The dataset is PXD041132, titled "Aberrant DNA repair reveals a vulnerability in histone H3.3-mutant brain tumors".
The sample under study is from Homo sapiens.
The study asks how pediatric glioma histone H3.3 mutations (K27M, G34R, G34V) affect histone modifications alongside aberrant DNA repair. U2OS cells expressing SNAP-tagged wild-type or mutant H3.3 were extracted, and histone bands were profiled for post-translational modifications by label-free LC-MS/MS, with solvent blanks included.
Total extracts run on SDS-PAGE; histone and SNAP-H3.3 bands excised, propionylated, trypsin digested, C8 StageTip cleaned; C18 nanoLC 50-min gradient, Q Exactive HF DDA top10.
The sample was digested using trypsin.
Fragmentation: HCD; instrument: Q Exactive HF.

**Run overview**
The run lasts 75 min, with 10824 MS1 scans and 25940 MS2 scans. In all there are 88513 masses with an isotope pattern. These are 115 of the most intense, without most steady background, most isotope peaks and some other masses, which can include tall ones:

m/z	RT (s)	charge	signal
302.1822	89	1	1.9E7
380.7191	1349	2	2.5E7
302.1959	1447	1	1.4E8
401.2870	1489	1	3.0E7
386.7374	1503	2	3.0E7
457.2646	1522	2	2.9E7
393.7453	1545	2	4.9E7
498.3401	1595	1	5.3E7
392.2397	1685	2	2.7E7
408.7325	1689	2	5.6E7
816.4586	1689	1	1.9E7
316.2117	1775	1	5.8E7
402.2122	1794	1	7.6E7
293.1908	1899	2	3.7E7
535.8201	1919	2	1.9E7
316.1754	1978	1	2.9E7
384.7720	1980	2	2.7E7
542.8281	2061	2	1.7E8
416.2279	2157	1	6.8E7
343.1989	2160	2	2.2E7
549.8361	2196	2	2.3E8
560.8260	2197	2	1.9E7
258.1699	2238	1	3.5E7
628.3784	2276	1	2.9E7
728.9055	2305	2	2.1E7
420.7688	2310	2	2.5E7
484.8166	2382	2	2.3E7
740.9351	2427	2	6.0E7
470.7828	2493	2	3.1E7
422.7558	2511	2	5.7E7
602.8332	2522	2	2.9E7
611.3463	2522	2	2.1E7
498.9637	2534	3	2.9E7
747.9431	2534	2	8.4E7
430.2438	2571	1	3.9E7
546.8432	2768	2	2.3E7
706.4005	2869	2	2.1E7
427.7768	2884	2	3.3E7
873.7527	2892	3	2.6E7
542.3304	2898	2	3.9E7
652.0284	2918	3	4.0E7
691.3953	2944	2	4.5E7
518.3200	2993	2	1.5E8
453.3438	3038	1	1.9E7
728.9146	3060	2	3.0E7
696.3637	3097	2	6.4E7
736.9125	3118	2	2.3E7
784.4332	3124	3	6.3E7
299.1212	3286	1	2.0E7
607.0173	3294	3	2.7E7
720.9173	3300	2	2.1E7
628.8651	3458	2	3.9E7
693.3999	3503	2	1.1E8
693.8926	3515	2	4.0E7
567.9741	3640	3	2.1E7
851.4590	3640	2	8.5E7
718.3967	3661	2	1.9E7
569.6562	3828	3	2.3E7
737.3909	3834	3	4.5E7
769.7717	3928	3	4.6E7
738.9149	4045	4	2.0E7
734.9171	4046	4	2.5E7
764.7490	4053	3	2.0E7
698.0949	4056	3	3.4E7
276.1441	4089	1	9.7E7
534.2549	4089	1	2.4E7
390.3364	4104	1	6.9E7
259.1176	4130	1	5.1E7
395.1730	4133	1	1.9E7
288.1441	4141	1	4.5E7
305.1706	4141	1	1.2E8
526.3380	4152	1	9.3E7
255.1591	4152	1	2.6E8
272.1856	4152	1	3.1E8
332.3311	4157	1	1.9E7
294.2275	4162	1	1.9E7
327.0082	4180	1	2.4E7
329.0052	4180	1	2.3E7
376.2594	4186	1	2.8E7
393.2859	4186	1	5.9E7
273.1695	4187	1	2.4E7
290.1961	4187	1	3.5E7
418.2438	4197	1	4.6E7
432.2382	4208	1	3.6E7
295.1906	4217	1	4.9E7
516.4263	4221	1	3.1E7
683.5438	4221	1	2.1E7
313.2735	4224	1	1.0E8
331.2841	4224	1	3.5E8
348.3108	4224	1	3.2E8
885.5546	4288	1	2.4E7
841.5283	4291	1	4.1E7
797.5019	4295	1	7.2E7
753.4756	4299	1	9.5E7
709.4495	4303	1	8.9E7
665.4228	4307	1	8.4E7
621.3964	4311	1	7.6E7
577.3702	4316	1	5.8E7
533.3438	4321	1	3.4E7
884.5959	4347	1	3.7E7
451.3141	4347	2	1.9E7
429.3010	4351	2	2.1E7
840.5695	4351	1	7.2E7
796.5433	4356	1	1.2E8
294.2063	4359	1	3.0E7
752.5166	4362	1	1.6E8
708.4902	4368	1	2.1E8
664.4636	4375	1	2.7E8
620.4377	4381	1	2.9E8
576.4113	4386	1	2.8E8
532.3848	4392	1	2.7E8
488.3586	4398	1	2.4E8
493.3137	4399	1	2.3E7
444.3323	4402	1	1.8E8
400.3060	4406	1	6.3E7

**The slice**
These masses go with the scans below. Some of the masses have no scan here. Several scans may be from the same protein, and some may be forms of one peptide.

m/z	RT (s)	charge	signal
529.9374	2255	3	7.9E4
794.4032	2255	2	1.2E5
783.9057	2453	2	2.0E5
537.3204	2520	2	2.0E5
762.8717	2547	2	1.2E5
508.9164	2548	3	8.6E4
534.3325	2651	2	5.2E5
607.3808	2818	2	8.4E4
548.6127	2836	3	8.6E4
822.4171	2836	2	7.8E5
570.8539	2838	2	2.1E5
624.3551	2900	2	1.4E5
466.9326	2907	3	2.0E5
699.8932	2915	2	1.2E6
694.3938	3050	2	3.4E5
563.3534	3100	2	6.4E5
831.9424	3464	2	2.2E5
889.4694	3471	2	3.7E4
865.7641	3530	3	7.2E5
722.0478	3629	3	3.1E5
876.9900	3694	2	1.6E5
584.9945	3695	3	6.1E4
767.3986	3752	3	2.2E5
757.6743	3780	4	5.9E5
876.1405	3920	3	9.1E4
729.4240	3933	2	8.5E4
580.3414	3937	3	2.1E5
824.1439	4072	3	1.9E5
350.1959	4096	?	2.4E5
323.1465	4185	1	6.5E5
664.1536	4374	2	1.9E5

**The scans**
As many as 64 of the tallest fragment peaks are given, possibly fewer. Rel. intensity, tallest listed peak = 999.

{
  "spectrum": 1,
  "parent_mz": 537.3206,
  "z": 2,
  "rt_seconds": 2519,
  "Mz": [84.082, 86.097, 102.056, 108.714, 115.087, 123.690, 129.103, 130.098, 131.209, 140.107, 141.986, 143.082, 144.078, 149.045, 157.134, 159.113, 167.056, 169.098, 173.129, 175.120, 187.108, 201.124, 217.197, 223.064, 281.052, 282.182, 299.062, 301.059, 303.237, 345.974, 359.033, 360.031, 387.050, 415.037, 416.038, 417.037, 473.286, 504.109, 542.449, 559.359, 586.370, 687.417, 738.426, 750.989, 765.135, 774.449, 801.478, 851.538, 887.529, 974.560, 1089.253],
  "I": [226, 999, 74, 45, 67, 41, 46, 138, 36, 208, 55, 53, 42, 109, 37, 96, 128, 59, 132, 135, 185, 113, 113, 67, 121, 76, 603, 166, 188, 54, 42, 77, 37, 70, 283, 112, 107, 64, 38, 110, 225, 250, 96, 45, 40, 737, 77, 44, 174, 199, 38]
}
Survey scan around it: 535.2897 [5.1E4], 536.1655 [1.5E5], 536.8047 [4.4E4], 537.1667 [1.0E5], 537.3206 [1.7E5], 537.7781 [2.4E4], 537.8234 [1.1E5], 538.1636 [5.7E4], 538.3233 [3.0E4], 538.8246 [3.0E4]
Best hit: VSISTLNK(prop)R
Probability: 0.90
Source protein: Neuronal growth regulator 1 (NEGR1, Q7Z3B1)
Fragment annotation: [(86.097, "imm(L/I)"), (159.113, "a2"), (169.098, "b2-H2O"), (173.129, "internal-SI-CO"), (175.120, "y1"), (187.108, "b2"), (201.124, "internal-SI"), (282.182, "b3-H2O"), (473.286, "y3"), (586.370, "y4"), (687.417, "y5"), (774.449, "y6"), (887.529, "y7"), (974.560, "y8")]

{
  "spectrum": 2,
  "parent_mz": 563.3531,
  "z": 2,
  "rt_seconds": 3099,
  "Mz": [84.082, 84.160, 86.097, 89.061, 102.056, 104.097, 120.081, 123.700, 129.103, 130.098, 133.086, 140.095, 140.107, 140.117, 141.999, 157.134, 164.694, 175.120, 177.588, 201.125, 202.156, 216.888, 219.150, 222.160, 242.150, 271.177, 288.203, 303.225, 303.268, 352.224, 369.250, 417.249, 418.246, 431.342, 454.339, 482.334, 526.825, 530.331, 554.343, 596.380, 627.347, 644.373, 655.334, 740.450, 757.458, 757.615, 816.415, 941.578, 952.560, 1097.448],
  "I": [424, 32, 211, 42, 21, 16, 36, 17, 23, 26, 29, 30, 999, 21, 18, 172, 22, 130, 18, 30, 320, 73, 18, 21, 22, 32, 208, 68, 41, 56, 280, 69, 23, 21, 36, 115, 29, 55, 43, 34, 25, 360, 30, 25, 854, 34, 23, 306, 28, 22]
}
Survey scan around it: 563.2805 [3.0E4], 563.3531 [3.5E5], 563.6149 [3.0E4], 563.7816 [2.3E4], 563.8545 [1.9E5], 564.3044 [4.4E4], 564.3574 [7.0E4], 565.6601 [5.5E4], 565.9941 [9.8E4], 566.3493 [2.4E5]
Best hit: K(prop)K(prop)INLELR
Probability: 0.85
Source protein: Acidic leucine-rich nuclear phosphoprotein 32 family member E (ANP32E, Q9BTT0)
Fragment annotation: [(86.097, "imm(L/I)"), (102.056, "imm(E)"), (157.134, "a1"), (175.120, "y1"), (271.177, "y2-NH3"), (288.203, "y2"), (352.224, "b2-NH3"), (369.250, "b2"), (417.249, "y3"), (454.339, "a3"), (482.334, "b3"), (530.331, "y4"), (554.343, "parent-H2O++"), (596.380, "b4"), (627.347, "y5-NH3"), (644.373, "y5"), (757.458, "y6"), (941.578, "y7")]

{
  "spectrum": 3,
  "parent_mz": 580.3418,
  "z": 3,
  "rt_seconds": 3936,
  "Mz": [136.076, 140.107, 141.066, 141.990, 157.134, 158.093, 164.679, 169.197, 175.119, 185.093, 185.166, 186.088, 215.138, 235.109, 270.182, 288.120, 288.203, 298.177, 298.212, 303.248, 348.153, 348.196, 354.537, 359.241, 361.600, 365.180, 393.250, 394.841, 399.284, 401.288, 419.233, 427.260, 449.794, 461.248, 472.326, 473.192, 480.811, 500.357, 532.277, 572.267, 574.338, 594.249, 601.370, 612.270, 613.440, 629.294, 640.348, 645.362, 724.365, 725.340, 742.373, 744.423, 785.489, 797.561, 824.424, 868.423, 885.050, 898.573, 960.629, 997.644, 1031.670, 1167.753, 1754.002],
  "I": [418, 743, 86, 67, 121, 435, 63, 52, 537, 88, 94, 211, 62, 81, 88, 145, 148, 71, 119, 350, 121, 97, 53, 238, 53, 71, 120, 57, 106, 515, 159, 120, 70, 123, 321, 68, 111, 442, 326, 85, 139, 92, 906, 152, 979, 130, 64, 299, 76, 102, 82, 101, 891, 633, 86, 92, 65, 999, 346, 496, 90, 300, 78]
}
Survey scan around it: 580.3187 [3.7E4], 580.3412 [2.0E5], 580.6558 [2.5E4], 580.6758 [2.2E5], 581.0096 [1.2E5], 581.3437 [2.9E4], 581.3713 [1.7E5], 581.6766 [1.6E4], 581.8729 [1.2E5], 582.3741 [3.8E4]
Best hit: NATDAVGIVLK(prop)ELK(prop)R
Probability: 0.90
Source protein: Small ribosomal subunit protein mS29 (DAP3, P51398)
Fragment annotation: [(158.093, "a2"), (175.119, "y1"), (186.088, "b2"), (270.182, "internal-VGI"), (288.120, "internal-ATD"), (298.212, "internal-LK(prop)"), (359.241, "y2"), (393.250, "y5++"), (449.794, "y6++"), (472.326, "y3"), (572.267, "b6"), (574.338, "parent-H2O+++"), (601.370, "y4"), (612.270, "b7-NH3"), (629.294, "b7"), (724.365, "b8-H2O"), (725.340, "b8-NH3"), (742.373, "b8"), (785.489, "y5"), (824.424, "b9-NH3"), (898.573, "y6"), (997.644, "y7"), (1167.753, "y9")]

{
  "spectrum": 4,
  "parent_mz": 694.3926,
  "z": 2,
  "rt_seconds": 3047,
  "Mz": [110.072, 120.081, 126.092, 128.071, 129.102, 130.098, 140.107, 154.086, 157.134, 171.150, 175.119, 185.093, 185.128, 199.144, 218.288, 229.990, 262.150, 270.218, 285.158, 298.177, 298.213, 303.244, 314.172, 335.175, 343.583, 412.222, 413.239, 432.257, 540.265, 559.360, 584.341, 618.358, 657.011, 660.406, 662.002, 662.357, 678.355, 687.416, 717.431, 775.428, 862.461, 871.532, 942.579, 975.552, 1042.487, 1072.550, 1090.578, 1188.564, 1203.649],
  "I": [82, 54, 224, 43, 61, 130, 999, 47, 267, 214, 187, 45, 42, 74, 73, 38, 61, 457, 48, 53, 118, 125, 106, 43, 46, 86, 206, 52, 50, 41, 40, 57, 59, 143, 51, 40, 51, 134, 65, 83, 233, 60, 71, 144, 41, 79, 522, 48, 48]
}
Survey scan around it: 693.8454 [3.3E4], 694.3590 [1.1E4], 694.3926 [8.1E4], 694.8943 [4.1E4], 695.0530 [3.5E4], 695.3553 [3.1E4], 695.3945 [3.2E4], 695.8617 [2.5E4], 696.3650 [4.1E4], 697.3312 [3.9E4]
Best hit: K(prop)LDLSDTK(prop)SIR
Probability: 0.75
Competing matches: (prop)-KLDLSDTK(prop)SIR [0.15]
The doubt is over which residue is modified.
Source protein: Retinol dehydrogenase 11 (RDH11, Q8TC12) (or a close relative)
Fragment annotation for the leading candidate: [(157.134, "a1"), (175.119, "y1"), (270.218, "a2"), (298.177, "b5-H2O++"), (298.213, "b2"), (413.239, "b3"), (559.360, "y4"), (660.406, "y5"), (775.428, "y6"), (862.461, "y7"), (975.552, "y8"), (1072.550, "y9-H2O"), (1090.578, "y9"), (1203.649, "y10")]

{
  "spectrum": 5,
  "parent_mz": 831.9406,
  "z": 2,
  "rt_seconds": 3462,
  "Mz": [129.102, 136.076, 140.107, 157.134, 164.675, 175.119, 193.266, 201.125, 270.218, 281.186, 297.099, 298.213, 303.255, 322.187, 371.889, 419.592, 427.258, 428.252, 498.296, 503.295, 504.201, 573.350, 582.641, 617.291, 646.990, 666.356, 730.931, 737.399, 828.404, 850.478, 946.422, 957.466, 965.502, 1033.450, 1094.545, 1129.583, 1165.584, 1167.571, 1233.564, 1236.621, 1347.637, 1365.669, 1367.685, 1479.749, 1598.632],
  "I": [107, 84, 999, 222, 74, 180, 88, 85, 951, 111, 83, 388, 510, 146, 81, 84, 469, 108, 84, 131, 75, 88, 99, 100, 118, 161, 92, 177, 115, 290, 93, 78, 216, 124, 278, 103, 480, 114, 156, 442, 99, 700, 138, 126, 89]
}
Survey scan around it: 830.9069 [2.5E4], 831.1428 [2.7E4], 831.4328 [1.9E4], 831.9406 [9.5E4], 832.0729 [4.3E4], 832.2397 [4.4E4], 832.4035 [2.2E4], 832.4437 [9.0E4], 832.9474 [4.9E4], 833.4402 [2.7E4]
Best hit: K(prop)LEAAEDIAYQLSR
Probability: 0.90
Source protein: Prohibitin 1 (PHB1, P35232)
Fragment annotation: [(136.076, "imm(Y)"), (157.134, "a1"), (175.119, "y1"), (201.125, "internal-LS"), (270.218, "a2"), (281.186, "b2-NH3"), (298.213, "b2"), (427.258, "b3"), (498.296, "b4"), (503.295, "y4"), (666.356, "y5"), (737.399, "y6"), (850.478, "y7"), (965.502, "y8"), (1094.545, "y9"), (1165.584, "y10"), (1236.621, "y11"), (1347.637, "y12-H2O"), (1365.669, "y12")]

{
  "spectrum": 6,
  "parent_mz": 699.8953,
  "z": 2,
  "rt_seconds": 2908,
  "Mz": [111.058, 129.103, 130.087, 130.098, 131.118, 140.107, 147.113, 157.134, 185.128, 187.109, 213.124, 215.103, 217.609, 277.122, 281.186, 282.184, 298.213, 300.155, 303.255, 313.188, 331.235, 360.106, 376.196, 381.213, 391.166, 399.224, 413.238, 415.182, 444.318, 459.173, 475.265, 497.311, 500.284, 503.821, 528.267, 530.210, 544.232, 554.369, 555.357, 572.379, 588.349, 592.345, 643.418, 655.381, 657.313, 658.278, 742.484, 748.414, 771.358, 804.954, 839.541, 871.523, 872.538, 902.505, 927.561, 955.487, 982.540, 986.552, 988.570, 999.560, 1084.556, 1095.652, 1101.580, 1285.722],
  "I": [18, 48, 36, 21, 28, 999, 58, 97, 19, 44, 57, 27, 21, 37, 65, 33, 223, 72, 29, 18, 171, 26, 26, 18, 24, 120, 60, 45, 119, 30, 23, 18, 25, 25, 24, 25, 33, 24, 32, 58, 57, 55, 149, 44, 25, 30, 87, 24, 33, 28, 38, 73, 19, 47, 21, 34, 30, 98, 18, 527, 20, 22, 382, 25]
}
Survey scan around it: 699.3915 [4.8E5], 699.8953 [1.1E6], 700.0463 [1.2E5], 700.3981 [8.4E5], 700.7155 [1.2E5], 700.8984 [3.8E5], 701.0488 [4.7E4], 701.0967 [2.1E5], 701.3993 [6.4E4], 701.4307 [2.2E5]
Best hit: LK(prop)DDEVAQLK(prop)K
Probability: 0.90
Source protein: L-lactate dehydrogenase B chain (LDHB, P07195)
Fragment annotation: [(129.103, "y1-H2O"), (130.087, "y1-NH3"), (147.113, "y1"), (281.186, "b2-NH3"), (298.213, "b2"), (300.155, "internal-EVA"), (313.188, "internal-AQL"), (331.235, "y2"), (360.106, "internal-DDE"), (413.238, "b3"), (415.182, "internal-K(prop)DD"), (444.318, "y3"), (459.173, "internal-DDEV"), (497.311, "internal-AQLK(prop)"), (528.267, "b4"), (554.369, "y4-H2O"), (555.357, "y4-NH3"), (572.379, "y4"), (643.418, "y5"), (657.313, "b5"), (742.484, "y6"), (871.523, "y7"), (955.487, "b8"), (986.552, "y8"), (1084.556, "y9-NH3"), (1101.580, "y9")]

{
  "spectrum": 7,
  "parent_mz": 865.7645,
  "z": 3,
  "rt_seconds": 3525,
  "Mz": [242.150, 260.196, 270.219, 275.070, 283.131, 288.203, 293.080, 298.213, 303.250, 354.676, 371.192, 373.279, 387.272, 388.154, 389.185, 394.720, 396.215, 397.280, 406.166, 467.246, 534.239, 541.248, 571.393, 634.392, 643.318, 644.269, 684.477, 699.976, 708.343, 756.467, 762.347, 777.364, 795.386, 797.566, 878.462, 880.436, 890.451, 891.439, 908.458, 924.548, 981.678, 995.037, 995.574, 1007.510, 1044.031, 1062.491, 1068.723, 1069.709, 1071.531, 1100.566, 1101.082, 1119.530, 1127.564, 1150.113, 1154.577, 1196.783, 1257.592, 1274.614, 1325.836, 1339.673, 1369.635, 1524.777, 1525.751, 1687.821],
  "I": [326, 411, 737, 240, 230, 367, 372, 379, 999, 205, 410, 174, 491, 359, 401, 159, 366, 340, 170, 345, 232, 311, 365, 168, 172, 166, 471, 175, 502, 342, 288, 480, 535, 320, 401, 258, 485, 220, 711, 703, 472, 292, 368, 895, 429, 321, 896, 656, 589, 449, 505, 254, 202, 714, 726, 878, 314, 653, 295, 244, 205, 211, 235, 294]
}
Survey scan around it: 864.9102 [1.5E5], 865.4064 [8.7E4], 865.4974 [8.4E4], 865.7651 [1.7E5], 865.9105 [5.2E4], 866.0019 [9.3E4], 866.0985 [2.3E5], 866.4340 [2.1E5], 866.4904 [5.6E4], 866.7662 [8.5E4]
Best hit: HNGTGGK(prop)SIYGEK(prop)FEDENFILK
Probability: 0.90
Source protein: Peptidyl-prolyl cis-trans isomerase A (PPIA, P62937)
Fragment annotation: [(260.196, "y2"), (354.676, "b7++"), (371.192, "internal-GEK(prop)"), (373.279, "y3"), (389.185, "b8-H2O++"), (634.392, "y5"), (708.343, "b7"), (777.364, "b8-H2O"), (795.386, "b8"), (878.462, "y7"), (890.451, "b9-H2O"), (891.439, "b9-NH3"), (908.458, "b9"), (1007.510, "y8"), (1071.531, "b10"), (1154.577, "y9"), (1257.592, "b12"), (1524.777, "y12"), (1687.821, "y13")]

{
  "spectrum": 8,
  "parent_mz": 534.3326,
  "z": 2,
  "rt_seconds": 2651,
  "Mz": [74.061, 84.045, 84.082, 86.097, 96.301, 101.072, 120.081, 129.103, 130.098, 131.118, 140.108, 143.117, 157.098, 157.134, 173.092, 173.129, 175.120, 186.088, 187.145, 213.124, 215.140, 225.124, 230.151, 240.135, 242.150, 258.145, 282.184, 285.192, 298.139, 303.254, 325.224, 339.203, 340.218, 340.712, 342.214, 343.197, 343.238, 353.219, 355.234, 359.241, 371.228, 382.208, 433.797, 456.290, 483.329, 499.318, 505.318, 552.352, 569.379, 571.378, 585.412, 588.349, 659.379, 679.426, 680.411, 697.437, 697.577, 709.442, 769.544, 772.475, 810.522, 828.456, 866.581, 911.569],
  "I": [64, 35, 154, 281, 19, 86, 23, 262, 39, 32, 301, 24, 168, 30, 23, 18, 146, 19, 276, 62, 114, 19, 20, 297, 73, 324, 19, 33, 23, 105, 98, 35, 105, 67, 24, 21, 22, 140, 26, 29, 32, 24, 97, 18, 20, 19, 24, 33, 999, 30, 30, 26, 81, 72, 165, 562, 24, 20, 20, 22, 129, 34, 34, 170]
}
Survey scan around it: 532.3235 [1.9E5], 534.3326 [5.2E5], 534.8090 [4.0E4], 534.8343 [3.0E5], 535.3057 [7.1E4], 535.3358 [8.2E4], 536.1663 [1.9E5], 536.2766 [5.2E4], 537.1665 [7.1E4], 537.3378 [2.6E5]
Best hit: GVTIQPLK(prop)R
Probability: 0.90
Source protein: Large ribosomal subunit protein uL15m (MRPL15, Q9P015)
Fragment annotation: [(74.061, "imm(T)"), (84.045, "imm(Q-NH3)"), (86.097, "imm(L/I)"), (101.072, "imm(Q)"), (129.103, "a2"), (157.098, "b2"), (175.120, "y1"), (187.145, "internal-TI-CO"), (215.140, "internal-TI"), (230.151, "a3"), (240.135, "b3-H2O"), (242.150, "internal-IQ"), (258.145, "b3"), (285.192, "y4++"), (339.203, "internal-IQP"), (340.712, "y5-NH3++"), (342.214, "y2-NH3"), (343.197, "internal-TIQ"), (353.219, "b4-H2O"), (359.241, "y2"), (371.228, "b4"), (456.290, "y7++"), (552.352, "y4-NH3"), (569.379, "y4"), (680.411, "y5-NH3"), (697.437, "y5"), (810.522, "y6"), (911.569, "y7")]

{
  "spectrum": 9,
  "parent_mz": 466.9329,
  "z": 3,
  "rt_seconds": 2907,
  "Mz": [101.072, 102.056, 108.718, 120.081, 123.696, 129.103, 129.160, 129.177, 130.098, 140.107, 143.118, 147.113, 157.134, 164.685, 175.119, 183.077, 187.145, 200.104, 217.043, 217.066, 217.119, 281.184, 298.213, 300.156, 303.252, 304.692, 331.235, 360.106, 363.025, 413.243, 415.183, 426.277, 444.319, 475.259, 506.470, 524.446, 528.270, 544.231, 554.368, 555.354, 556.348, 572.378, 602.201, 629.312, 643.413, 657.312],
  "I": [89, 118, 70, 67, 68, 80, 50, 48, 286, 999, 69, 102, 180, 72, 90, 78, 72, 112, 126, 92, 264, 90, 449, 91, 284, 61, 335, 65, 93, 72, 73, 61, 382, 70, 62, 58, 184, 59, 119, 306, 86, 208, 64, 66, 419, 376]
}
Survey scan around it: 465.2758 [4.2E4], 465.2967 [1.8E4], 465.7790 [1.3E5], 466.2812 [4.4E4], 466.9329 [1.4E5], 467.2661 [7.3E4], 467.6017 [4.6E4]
Same neutral mass as scan 6, in a different charge state and at about the same time. Shared peaks include scan 6's b3, b4, b5, y1, y2, y3, y4 and y5.
Best hit: LK(prop)DDEVAQLK(prop)K
Probability: 0.85
Source protein: L-lactate dehydrogenase B chain (LDHB, P07195)
Fragment annotation: [(101.072, "imm(Q)"), (102.056, "imm(E)"), (129.103, "y1-H2O"), (147.113, "y1"), (200.104, "internal-AQ"), (281.184, "b2-NH3"), (298.213, "b2"), (300.156, "internal-K(prop)D"), (331.235, "y2"), (360.106, "internal-DDE"), (413.243, "b3"), (415.183, "internal-K(prop)DD"), (444.319, "y3"), (528.270, "b4"), (544.231, "internal-K(prop)DDE"), (554.368, "y4-H2O"), (555.354, "y4-NH3"), (572.378, "y4"), (629.312, "a5"), (643.413, "y5"), (657.312, "b5")]

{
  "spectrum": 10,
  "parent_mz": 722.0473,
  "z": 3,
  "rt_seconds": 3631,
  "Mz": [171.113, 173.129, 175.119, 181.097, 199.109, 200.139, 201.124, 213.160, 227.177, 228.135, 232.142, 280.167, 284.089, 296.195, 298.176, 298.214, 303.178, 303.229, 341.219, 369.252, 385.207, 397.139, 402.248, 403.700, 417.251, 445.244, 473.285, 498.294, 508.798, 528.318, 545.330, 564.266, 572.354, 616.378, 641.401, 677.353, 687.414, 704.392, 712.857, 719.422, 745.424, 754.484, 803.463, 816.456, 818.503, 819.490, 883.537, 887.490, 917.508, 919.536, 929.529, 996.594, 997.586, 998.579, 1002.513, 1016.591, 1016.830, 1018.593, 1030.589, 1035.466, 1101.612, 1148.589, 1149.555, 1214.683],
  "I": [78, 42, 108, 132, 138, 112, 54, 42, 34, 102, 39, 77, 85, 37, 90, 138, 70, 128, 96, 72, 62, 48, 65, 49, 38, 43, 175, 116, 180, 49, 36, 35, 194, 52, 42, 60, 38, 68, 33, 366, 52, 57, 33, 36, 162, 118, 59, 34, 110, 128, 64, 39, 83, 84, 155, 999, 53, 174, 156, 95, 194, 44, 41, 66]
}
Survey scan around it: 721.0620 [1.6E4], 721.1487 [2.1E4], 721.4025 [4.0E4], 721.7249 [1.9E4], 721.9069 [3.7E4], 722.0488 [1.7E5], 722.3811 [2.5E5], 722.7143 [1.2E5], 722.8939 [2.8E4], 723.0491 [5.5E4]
Best hit: IK(lac)AEYEGDGIPTVFVAVAGR
Probability: 0.70
Source protein: Bifunctional phosphoribosylaminoimidazole carboxylase/phosphoribosylaminoimidazole succinocarboxamide synthetase (PAICS, P22234), if the peptide is right
Fragment annotation: [(171.113, "internal-GI"), (173.129, "internal-TV-CO"), (175.119, "y1"), (181.097, "internal-PT-H2O"), (199.109, "internal-PT"), (201.124, "internal-TV"), (228.135, "internal-VAG"), (232.142, "y2"), (280.167, "internal-PTV-H2O"), (296.195, "b2-H2O"), (298.176, "internal-PTV"), (303.178, "y3"), (341.219, "internal-VAVA"), (402.248, "y4"), (403.700, "b6++"), (417.251, "internal-VFVA"), (445.244, "internal-PTVF"), (473.285, "y5"), (508.798, "y10++"), (564.266, "internal-K(lac)AEY"), (572.354, "y6"), (677.353, "b5"), (719.422, "y7"), (919.536, "y9"), (998.579, "y10-H2O"), (1016.591, "y10"), (1035.466, "b9")]

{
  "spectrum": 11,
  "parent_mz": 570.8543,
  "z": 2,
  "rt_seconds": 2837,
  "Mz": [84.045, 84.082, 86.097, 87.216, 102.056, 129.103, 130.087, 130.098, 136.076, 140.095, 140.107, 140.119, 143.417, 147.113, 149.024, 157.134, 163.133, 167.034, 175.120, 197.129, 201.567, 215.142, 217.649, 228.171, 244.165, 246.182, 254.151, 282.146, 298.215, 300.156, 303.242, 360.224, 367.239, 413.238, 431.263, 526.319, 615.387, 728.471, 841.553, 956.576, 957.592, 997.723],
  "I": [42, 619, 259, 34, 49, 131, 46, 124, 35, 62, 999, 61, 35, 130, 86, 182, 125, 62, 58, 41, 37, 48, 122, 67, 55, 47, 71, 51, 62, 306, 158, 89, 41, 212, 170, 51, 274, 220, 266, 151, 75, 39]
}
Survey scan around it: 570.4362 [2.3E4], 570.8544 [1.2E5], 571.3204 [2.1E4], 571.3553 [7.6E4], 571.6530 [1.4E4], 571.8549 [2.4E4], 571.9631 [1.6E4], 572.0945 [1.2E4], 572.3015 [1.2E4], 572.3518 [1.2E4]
Best hit: K(prop)DLLK(prop)ANVK
Probability: 0.75
Competing matches: (prop)-KDLLK(prop)ANVK [0.10]
The doubt is over which residue is modified.
Source protein: Malate dehydrogenase, cytoplasmic (MDH1, P40925)
Fragment annotation for the leading candidate: [(84.082, "imm(K-NH3)"), (86.097, "imm(L/I)"), (129.103, "y1-H2O"), (130.087, "y1-NH3"), (147.113, "y1"), (157.134, "a1"), (228.171, "y2-H2O"), (246.182, "y2"), (282.146, "b2-H2O"), (298.215, "internal-LK(prop)"), (300.156, "b2"), (360.224, "y3"), (413.238, "b3"), (431.263, "y4"), (526.319, "b4"), (615.387, "y5"), (728.471, "y6"), (841.553, "y7"), (956.576, "y8")]

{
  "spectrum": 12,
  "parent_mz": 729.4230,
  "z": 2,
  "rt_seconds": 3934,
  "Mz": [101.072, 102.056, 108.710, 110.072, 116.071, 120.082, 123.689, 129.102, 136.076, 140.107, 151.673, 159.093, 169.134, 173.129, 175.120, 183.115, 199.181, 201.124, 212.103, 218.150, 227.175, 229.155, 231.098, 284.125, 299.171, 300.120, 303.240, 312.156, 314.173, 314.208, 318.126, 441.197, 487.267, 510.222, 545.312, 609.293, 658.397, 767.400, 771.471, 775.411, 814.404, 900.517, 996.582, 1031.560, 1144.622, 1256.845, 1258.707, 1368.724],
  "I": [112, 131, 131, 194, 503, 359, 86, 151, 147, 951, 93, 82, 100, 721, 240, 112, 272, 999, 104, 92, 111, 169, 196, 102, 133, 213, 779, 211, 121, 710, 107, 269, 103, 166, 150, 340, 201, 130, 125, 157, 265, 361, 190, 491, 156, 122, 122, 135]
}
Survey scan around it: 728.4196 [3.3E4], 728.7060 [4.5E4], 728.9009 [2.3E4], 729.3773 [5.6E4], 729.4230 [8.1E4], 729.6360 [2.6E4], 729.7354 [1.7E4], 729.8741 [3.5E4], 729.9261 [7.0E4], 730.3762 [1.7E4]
Best hit: TVLIMELINNVAK
Probability: 0.99
Source protein: ATP synthase F(1) complex subunit beta, mitochondrial (ATP5F1B, P06576)
Fragment annotation: [(102.056, "imm(E)"), (129.102, "y1-H2O"), (173.129, "a2"), (183.115, "b2-H2O"), (201.124, "b2"), (218.150, "y2"), (314.208, "b3"), (545.312, "y5"), (658.397, "y6"), (771.471, "y7"), (900.517, "y8"), (1031.560, "y9")]

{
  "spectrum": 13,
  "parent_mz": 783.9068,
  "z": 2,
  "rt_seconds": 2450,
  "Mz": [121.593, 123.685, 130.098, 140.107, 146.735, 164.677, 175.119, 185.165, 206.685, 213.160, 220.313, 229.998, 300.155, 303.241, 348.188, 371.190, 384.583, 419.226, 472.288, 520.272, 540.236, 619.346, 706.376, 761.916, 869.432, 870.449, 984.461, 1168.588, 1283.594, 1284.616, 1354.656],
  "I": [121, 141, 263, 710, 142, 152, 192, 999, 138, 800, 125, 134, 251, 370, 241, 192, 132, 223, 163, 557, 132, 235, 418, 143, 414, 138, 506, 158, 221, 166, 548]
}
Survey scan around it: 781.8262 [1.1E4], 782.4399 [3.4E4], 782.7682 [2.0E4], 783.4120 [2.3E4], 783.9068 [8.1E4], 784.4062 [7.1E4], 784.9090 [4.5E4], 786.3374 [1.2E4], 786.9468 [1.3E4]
Best hit: IVADK(prop)DYSVTANSK
Probability: 0.90
Source protein: L-lactate dehydrogenase B chain (LDHB, P07195)
Fragment annotation: [(185.165, "a2"), (213.160, "b2"), (300.155, "internal-DK(prop)"), (348.188, "y3"), (419.226, "y4"), (520.272, "y5"), (619.346, "y6"), (706.376, "y7"), (869.432, "y8"), (984.461, "y9"), (1168.588, "y10"), (1354.656, "y12")]

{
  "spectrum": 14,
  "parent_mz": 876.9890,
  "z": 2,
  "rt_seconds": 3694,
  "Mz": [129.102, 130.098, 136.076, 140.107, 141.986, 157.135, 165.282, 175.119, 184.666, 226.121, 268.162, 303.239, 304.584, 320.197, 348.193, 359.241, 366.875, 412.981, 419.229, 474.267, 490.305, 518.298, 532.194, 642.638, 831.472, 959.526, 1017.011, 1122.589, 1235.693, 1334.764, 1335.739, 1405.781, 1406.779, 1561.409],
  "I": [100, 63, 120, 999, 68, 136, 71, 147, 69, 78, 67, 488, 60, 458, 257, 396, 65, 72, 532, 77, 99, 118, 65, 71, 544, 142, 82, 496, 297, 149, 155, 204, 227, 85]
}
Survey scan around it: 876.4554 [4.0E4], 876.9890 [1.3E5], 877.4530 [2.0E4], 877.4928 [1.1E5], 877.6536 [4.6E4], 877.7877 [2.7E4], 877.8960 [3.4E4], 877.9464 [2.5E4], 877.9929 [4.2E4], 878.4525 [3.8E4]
Best hit: K(prop)YAVLYQPLFDK(prop)R
Probability: 0.90
Source protein: Nucleosome assembly protein 1-like 1 (NAP1L1, P55209)
Fragment annotation: [(136.076, "imm(Y)"), (157.135, "a1"), (175.119, "y1"), (226.121, "internal-QP"), (320.197, "a2"), (348.193, "b2"), (359.241, "y2"), (419.229, "b3"), (474.267, "y3"), (490.305, "a4"), (518.298, "b4"), (831.472, "y6"), (959.526, "y7"), (1122.589, "y8"), (1235.693, "y9"), (1405.781, "y11"), (1406.779, "y11 isotope")]

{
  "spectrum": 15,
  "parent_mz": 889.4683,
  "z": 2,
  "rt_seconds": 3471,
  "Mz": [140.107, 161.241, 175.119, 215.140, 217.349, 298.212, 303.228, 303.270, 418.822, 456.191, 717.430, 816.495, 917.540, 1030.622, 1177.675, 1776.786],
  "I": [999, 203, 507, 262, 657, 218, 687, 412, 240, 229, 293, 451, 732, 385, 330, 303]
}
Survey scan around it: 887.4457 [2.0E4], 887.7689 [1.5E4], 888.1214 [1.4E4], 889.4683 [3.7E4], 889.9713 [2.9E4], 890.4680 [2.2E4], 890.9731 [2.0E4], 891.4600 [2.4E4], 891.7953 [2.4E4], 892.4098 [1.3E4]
Best hit: ALADDDFLTVTGK(prop)TVR
Probability: 0.40
Source protein: DNA replication licensing factor MCM4 (MCM4, P33991), if the peptide is right
Fragment annotation: [(175.119, "y1"), (717.430, "y6"), (816.495, "y7"), (917.540, "y8"), (1030.622, "y9"), (1177.675, "y10")]

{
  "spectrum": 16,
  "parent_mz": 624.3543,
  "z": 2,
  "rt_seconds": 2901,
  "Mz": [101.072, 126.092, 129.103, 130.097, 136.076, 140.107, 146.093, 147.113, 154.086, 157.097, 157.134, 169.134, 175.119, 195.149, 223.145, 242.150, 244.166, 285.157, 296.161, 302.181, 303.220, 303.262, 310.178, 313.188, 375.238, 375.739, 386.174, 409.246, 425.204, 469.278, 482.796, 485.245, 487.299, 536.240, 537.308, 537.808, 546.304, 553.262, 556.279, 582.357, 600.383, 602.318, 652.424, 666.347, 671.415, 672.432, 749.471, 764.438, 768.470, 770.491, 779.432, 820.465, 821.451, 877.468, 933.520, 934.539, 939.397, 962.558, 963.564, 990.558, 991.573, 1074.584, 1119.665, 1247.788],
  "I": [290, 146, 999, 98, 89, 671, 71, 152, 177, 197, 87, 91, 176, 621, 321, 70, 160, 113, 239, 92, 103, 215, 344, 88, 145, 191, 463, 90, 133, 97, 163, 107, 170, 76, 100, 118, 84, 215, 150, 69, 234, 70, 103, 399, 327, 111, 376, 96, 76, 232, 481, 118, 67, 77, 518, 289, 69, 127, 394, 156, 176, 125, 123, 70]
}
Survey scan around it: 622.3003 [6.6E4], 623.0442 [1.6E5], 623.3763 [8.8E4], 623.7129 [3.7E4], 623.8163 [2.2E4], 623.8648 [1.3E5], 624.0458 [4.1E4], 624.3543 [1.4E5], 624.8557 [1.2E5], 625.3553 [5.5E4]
Best hit: GVQK(prop)ILQDYK
Probability: 0.90
Source protein: ATP synthase F(1) complex subunit beta, mitochondrial (ATP5F1B, P06576)
Fragment annotation: [(101.072, "imm(Q)"), (129.103, "a2"), (136.076, "imm(Y)"), (147.113, "y1"), (157.097, "b2"), (285.157, "b3"), (310.178, "y2"), (425.204, "y3"), (469.278, "b4"), (536.240, "y4-NH3"), (537.308, "y8-H2O++"), (537.808, "y8-H2O++ isotope"), (546.304, "y8++"), (553.262, "y4"), (582.357, "b5"), (666.347, "y5"), (779.432, "y6"), (963.564, "y7"), (1074.584, "y8-NH3")]

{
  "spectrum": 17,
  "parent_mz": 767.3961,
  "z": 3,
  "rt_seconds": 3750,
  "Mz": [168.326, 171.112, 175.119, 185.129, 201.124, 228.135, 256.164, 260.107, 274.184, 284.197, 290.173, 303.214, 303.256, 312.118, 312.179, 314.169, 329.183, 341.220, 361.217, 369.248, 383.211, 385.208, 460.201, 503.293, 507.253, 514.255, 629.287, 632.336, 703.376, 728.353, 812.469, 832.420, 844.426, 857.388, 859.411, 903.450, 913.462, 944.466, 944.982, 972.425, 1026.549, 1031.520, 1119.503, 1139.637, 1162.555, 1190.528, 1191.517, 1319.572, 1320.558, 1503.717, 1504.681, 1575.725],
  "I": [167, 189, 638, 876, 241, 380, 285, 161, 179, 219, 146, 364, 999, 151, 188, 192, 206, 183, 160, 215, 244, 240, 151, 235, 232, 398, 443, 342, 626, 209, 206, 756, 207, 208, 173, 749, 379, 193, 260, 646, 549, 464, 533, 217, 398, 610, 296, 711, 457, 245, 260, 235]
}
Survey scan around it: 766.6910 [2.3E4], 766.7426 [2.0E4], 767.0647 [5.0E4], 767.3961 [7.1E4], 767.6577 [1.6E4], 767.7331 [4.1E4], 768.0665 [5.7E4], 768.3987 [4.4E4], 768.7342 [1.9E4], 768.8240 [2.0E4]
Best hit: ALVQSLLAK(cam)EAFDEVDMAHR
Probability: 0.85
Source protein: ADP-ribosylhydrolase ARH3 (ADPRS, Q9NX46)
Fragment annotation: [(175.119, "y1"), (185.129, "b2"), (284.197, "b3"), (312.179, "y2"), (329.183, "internal-QSL"), (341.220, "internal-LVQ"), (383.211, "y3"), (514.255, "y4"), (629.287, "y5"), (728.353, "y6"), (857.388, "y7"), (944.982, "y16++"), (972.425, "y8"), (1119.503, "y9"), (1190.528, "y10"), (1319.572, "y11"), (1504.681, "y12"), (1575.725, "y13")]

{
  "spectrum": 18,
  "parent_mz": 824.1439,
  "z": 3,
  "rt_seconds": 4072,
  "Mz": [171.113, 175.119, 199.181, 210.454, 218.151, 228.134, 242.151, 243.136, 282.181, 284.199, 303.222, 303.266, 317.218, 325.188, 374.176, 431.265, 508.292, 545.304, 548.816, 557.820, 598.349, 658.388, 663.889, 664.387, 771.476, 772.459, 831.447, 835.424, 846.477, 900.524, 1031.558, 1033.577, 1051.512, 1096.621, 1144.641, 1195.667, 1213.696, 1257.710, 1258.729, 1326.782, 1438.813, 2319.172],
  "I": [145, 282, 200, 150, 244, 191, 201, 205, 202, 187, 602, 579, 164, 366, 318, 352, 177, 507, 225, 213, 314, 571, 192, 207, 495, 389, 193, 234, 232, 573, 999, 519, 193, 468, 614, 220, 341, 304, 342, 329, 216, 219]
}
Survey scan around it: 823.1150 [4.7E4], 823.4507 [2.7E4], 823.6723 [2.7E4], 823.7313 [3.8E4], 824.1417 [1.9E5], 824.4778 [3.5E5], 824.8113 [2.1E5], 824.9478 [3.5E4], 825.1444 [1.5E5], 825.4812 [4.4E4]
Relative to scan 12, this peptide measures about 1012.58 Da heavier. Shared peaks include scan 12's y2, y6, y7, y8 and y9. Moved by the same mass: that scan's b2 to 1213.696 (b13 here), b3 to 1326.782 (b14 here).
Best hit: IGLFGGAGVGK(prop)TVLIMELINNVAK
Probability: 0.80
Source protein: ATP synthase F(1) complex subunit beta, mitochondrial (ATP5F1B, P06576), if the peptide is right
Fragment annotation: [(171.113, "b2"), (218.151, "y2"), (228.134, "internal-IN"), (242.151, "internal-GK(prop)"), (243.136, "internal-EL"), (284.199, "b3"), (317.218, "y3"), (374.176, "internal-IME"), (431.265, "b4"), (545.304, "b6"), (548.816, "b12-H2O++"), (557.820, "b12++"), (598.349, "b13-H2O++"), (658.388, "y6"), (663.889, "b14++"), (664.387, "b14++ isotope"), (771.476, "y7"), (900.524, "y8"), (1031.558, "y9"), (1096.621, "b12-H2O"), (1144.641, "y10"), (1195.667, "b13-H2O"), (1213.696, "b13"), (1257.710, "y11"), (1326.782, "b14")]

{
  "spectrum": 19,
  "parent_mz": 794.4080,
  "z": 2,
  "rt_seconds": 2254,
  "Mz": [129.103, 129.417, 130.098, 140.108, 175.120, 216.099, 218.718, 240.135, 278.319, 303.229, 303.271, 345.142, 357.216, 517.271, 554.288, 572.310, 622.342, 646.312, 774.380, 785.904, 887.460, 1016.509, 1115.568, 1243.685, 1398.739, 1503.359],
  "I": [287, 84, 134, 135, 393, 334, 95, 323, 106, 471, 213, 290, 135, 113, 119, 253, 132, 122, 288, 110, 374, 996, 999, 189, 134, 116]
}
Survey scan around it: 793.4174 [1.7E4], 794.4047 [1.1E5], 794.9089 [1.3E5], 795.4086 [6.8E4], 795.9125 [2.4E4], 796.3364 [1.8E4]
Best hit: TNEKVELQELNDR
Probability: 0.90
Source protein: Vimentin (VIM, P08670) (or a close relative)
Fragment annotation: [(175.120, "y1"), (216.099, "b2"), (345.142, "b3"), (357.216, "internal-EKV"), (517.271, "y4"), (554.288, "b5-H2O"), (572.310, "b5"), (622.342, "y10++"), (646.312, "y5"), (774.380, "y6"), (785.904, "parent-NH3++"), (887.460, "y7"), (1016.509, "y8"), (1115.568, "y9"), (1243.685, "y10")]

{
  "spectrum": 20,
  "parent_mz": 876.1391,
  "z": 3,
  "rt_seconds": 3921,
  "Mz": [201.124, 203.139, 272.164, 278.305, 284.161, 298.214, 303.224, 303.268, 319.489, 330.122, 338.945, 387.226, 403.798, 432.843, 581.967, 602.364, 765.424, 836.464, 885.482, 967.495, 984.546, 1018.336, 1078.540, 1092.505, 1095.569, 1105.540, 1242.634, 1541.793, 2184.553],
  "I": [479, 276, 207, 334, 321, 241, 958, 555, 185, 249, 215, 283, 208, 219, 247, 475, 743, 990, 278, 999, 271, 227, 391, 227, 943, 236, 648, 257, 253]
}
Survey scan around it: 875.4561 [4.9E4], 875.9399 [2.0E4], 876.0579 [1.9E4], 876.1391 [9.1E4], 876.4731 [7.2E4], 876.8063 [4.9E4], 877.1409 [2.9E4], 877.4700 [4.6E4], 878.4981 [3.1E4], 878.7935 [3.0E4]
Best hit: ISTVVSSK(prop)EVNK(prop)FQMAYSNLLR
Probability: 0.35
Source protein: Signal recognition particle 14 kDa protein (SRP14, P37108), if the peptide is right
Fragment annotation: [(201.124, "b2"), (284.161, "b3-H2O"), (387.226, "internal-STVV"), (602.364, "y5"), (765.424, "y6"), (836.464, "y7"), (1078.540, "y9-NH3"), (1095.569, "y9"), (1242.634, "y10")]

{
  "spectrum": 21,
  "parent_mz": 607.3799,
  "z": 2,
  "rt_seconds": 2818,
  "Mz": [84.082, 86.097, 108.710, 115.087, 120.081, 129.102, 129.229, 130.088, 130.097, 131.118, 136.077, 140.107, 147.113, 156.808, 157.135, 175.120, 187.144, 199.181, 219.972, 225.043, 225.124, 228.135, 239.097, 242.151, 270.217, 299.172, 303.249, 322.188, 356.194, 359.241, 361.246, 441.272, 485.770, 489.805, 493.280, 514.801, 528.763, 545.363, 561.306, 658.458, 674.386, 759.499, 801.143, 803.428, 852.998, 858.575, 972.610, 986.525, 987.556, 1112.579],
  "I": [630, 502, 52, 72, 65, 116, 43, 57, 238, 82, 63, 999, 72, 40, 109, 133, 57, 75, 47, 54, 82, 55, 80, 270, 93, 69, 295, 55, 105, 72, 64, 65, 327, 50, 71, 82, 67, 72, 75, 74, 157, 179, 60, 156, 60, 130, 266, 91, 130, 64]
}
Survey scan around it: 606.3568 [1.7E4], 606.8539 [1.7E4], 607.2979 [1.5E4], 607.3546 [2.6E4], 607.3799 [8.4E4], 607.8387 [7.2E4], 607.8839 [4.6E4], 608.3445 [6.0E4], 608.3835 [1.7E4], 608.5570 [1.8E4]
Best hit: GK(prop)NVTLK(prop)TIK
Probability: 0.90
Source protein: Nucleosome assembly protein 1-like 1 (NAP1L1, P55209) (or a close relative)
Fragment annotation: [(84.082, "imm(K-NH3)"), (86.097, "imm(L/I)"), (129.102, "y1-H2O"), (130.088, "y1-NH3"), (147.113, "y1"), (225.124, "b2-NH3"), (242.151, "b2"), (356.194, "b3"), (361.246, "y3"), (545.363, "y4"), (658.458, "y5"), (759.499, "y6"), (858.575, "y7"), (972.610, "y8")]

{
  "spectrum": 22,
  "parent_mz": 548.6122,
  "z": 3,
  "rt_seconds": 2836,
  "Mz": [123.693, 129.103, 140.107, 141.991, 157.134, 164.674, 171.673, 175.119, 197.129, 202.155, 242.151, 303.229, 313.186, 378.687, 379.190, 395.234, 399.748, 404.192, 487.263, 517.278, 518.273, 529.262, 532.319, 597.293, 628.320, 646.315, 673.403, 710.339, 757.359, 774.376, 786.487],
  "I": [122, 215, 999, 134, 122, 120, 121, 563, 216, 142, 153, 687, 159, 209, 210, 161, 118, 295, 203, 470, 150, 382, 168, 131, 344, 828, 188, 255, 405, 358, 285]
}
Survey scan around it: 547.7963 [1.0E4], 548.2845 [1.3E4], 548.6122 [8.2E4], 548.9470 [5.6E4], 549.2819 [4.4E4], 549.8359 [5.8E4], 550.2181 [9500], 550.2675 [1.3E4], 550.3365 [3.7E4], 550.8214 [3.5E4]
Relative to scan 19, the neutral mass is about 56.01 Da heavier. Recurring here: scan 19's y1, y4, y5 and y6.
Best hit: TNEK(prop)VELQELNDR
Probability: 0.90
Source protein: Vimentin (VIM, P08670) (or a close relative)
Fragment annotation: [(175.119, "y1"), (242.151, "internal-LQ"), (378.687, "y6-H2O++"), (379.190, "b6++"), (404.192, "y3"), (517.278, "y4"), (529.262, "b4"), (646.315, "y5"), (774.376, "y6")]

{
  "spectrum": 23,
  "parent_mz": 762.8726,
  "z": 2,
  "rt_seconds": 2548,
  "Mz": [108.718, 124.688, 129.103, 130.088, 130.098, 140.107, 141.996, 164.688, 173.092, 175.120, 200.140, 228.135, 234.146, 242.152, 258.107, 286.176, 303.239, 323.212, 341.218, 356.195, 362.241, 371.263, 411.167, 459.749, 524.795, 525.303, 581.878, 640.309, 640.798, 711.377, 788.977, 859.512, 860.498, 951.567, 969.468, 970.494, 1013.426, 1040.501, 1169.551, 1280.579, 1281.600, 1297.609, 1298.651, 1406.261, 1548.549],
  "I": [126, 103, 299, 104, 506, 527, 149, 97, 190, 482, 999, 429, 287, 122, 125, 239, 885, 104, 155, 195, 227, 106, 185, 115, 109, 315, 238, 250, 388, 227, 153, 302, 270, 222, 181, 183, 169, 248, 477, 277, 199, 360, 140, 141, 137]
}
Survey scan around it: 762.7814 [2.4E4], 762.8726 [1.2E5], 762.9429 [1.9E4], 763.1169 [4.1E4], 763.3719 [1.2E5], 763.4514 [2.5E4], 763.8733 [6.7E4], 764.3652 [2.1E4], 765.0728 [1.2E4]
Best hit: NLQEAEEWYKSK
Probability: 0.99
Source protein: Vimentin (VIM, P08670) (or a close relative)
Fragment annotation: [(129.103, "y1-H2O"), (130.088, "y1-NH3"), (200.140, "a2"), (228.135, "b2"), (234.146, "y2"), (242.152, "internal-LQ"), (258.107, "internal-QE"), (356.195, "b3"), (362.241, "y3"), (525.303, "y4"), (640.309, "y10-H2O++"), (640.798, "y10-NH3++"), (711.377, "y5"), (969.468, "y7"), (1040.501, "y8"), (1169.551, "y9"), (1280.579, "y10-NH3"), (1297.609, "y10")]

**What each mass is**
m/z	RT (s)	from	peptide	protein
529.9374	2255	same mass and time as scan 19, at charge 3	TNEKVELQELNDR	VIM (or a close relative)
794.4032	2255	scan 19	TNEKVELQELNDR	VIM (or a close relative)
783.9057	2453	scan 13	IVADK(prop)DYSVTANSK	LDHB
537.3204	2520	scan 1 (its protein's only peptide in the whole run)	VSISTLNK(prop)R	NEGR1 (rests on one peptide)
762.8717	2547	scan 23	NLQEAEEWYKSK	VIM (or a close relative)
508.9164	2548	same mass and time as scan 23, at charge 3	NLQEAEEWYKSK	VIM (or a close relative)
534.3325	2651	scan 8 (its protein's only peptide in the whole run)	GVTIQPLK(prop)R	MRPL15 (rests on one peptide)
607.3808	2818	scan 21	GK(prop)NVTLK(prop)TIK	NAP1L1 (or a close relative)
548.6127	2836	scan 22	TNEK(prop)VELQELNDR	VIM (or a close relative)
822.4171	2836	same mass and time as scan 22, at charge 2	TNEK(prop)VELQELNDR	VIM (or a close relative)
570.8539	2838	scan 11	K(prop)DLLK(prop)ANVK (site uncertain)	MDH1
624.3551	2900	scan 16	GVQK(prop)ILQDYK	ATP5F1B
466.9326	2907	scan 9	LK(prop)DDEVAQLK(prop)K	LDHB
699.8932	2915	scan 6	LK(prop)DDEVAQLK(prop)K	LDHB
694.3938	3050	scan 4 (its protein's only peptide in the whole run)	K(prop)LDLSDTK(prop)SIR (site uncertain)	RDH11 (or a close relative) (rests on one peptide)
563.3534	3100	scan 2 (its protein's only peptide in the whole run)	K(prop)K(prop)INLELR	ANP32E (rests on one peptide)
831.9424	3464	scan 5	K(prop)LEAAEDIAYQLSR	PHB1
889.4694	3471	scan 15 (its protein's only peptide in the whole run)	ALADDDFLTVTGK(prop)TVR (only a guess)	MCM4, if the peptide is right (rests on one peptide)
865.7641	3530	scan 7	HNGTGGK(prop)SIYGEK(prop)FEDENFILK	PPIA
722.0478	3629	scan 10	IK(lac)AEYEGDGIPTVFVAVAGR (uncertain)	PAICS, if the peptide is right
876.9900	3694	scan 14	K(prop)YAVLYQPLFDK(prop)R	NAP1L1
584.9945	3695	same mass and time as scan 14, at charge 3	K(prop)YAVLYQPLFDK(prop)R	NAP1L1
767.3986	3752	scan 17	ALVQSLLAK(cam)EAFDEVDMAHR	ADPRS
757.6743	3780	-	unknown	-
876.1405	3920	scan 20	ISTVVSSK(prop)EVNK(prop)FQMAYSNLLR (only a guess)	SRP14, if the peptide is right
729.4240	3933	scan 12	TVLIMELINNVAK	ATP5F1B
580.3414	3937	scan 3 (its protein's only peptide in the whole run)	NATDAVGIVLK(prop)ELK(prop)R	DAP3 (rests on one peptide)
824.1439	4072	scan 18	IGLFGGAGVGK(prop)TVLIMELINNVAK (uncertain)	ATP5F1B, if the peptide is right
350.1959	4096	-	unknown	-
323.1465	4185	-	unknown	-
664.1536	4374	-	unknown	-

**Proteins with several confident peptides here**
- Scans 6, 9 and 13: 2 peptides of L-lactate dehydrogenase B chain (LDHB, P07195). These scans cover residues 78-91 and 309-319 of its 334 residues.
- Scans 12 and 16: 2 peptides of ATP synthase F(1) complex subunit beta, mitochondrial (ATP5F1B, P06576). These scans cover residues 213-225 and 423-432 of its 529 residues. Scan 18 may belong here too.
- Scans 14 and 21: 2 peptides of Nucleosome assembly protein 1-like 1 (NAP1L1, P55209). These scans cover residues 105-117 and 265-274 of its 391 residues. 1 of the peptides could also come from a close relative.
- Scans 19, 22 and 23: 2 peptides of Vimentin (VIM, P08670). These scans cover residues 101-113 and 283-294 of its 466 residues. Each could also come from a close relative.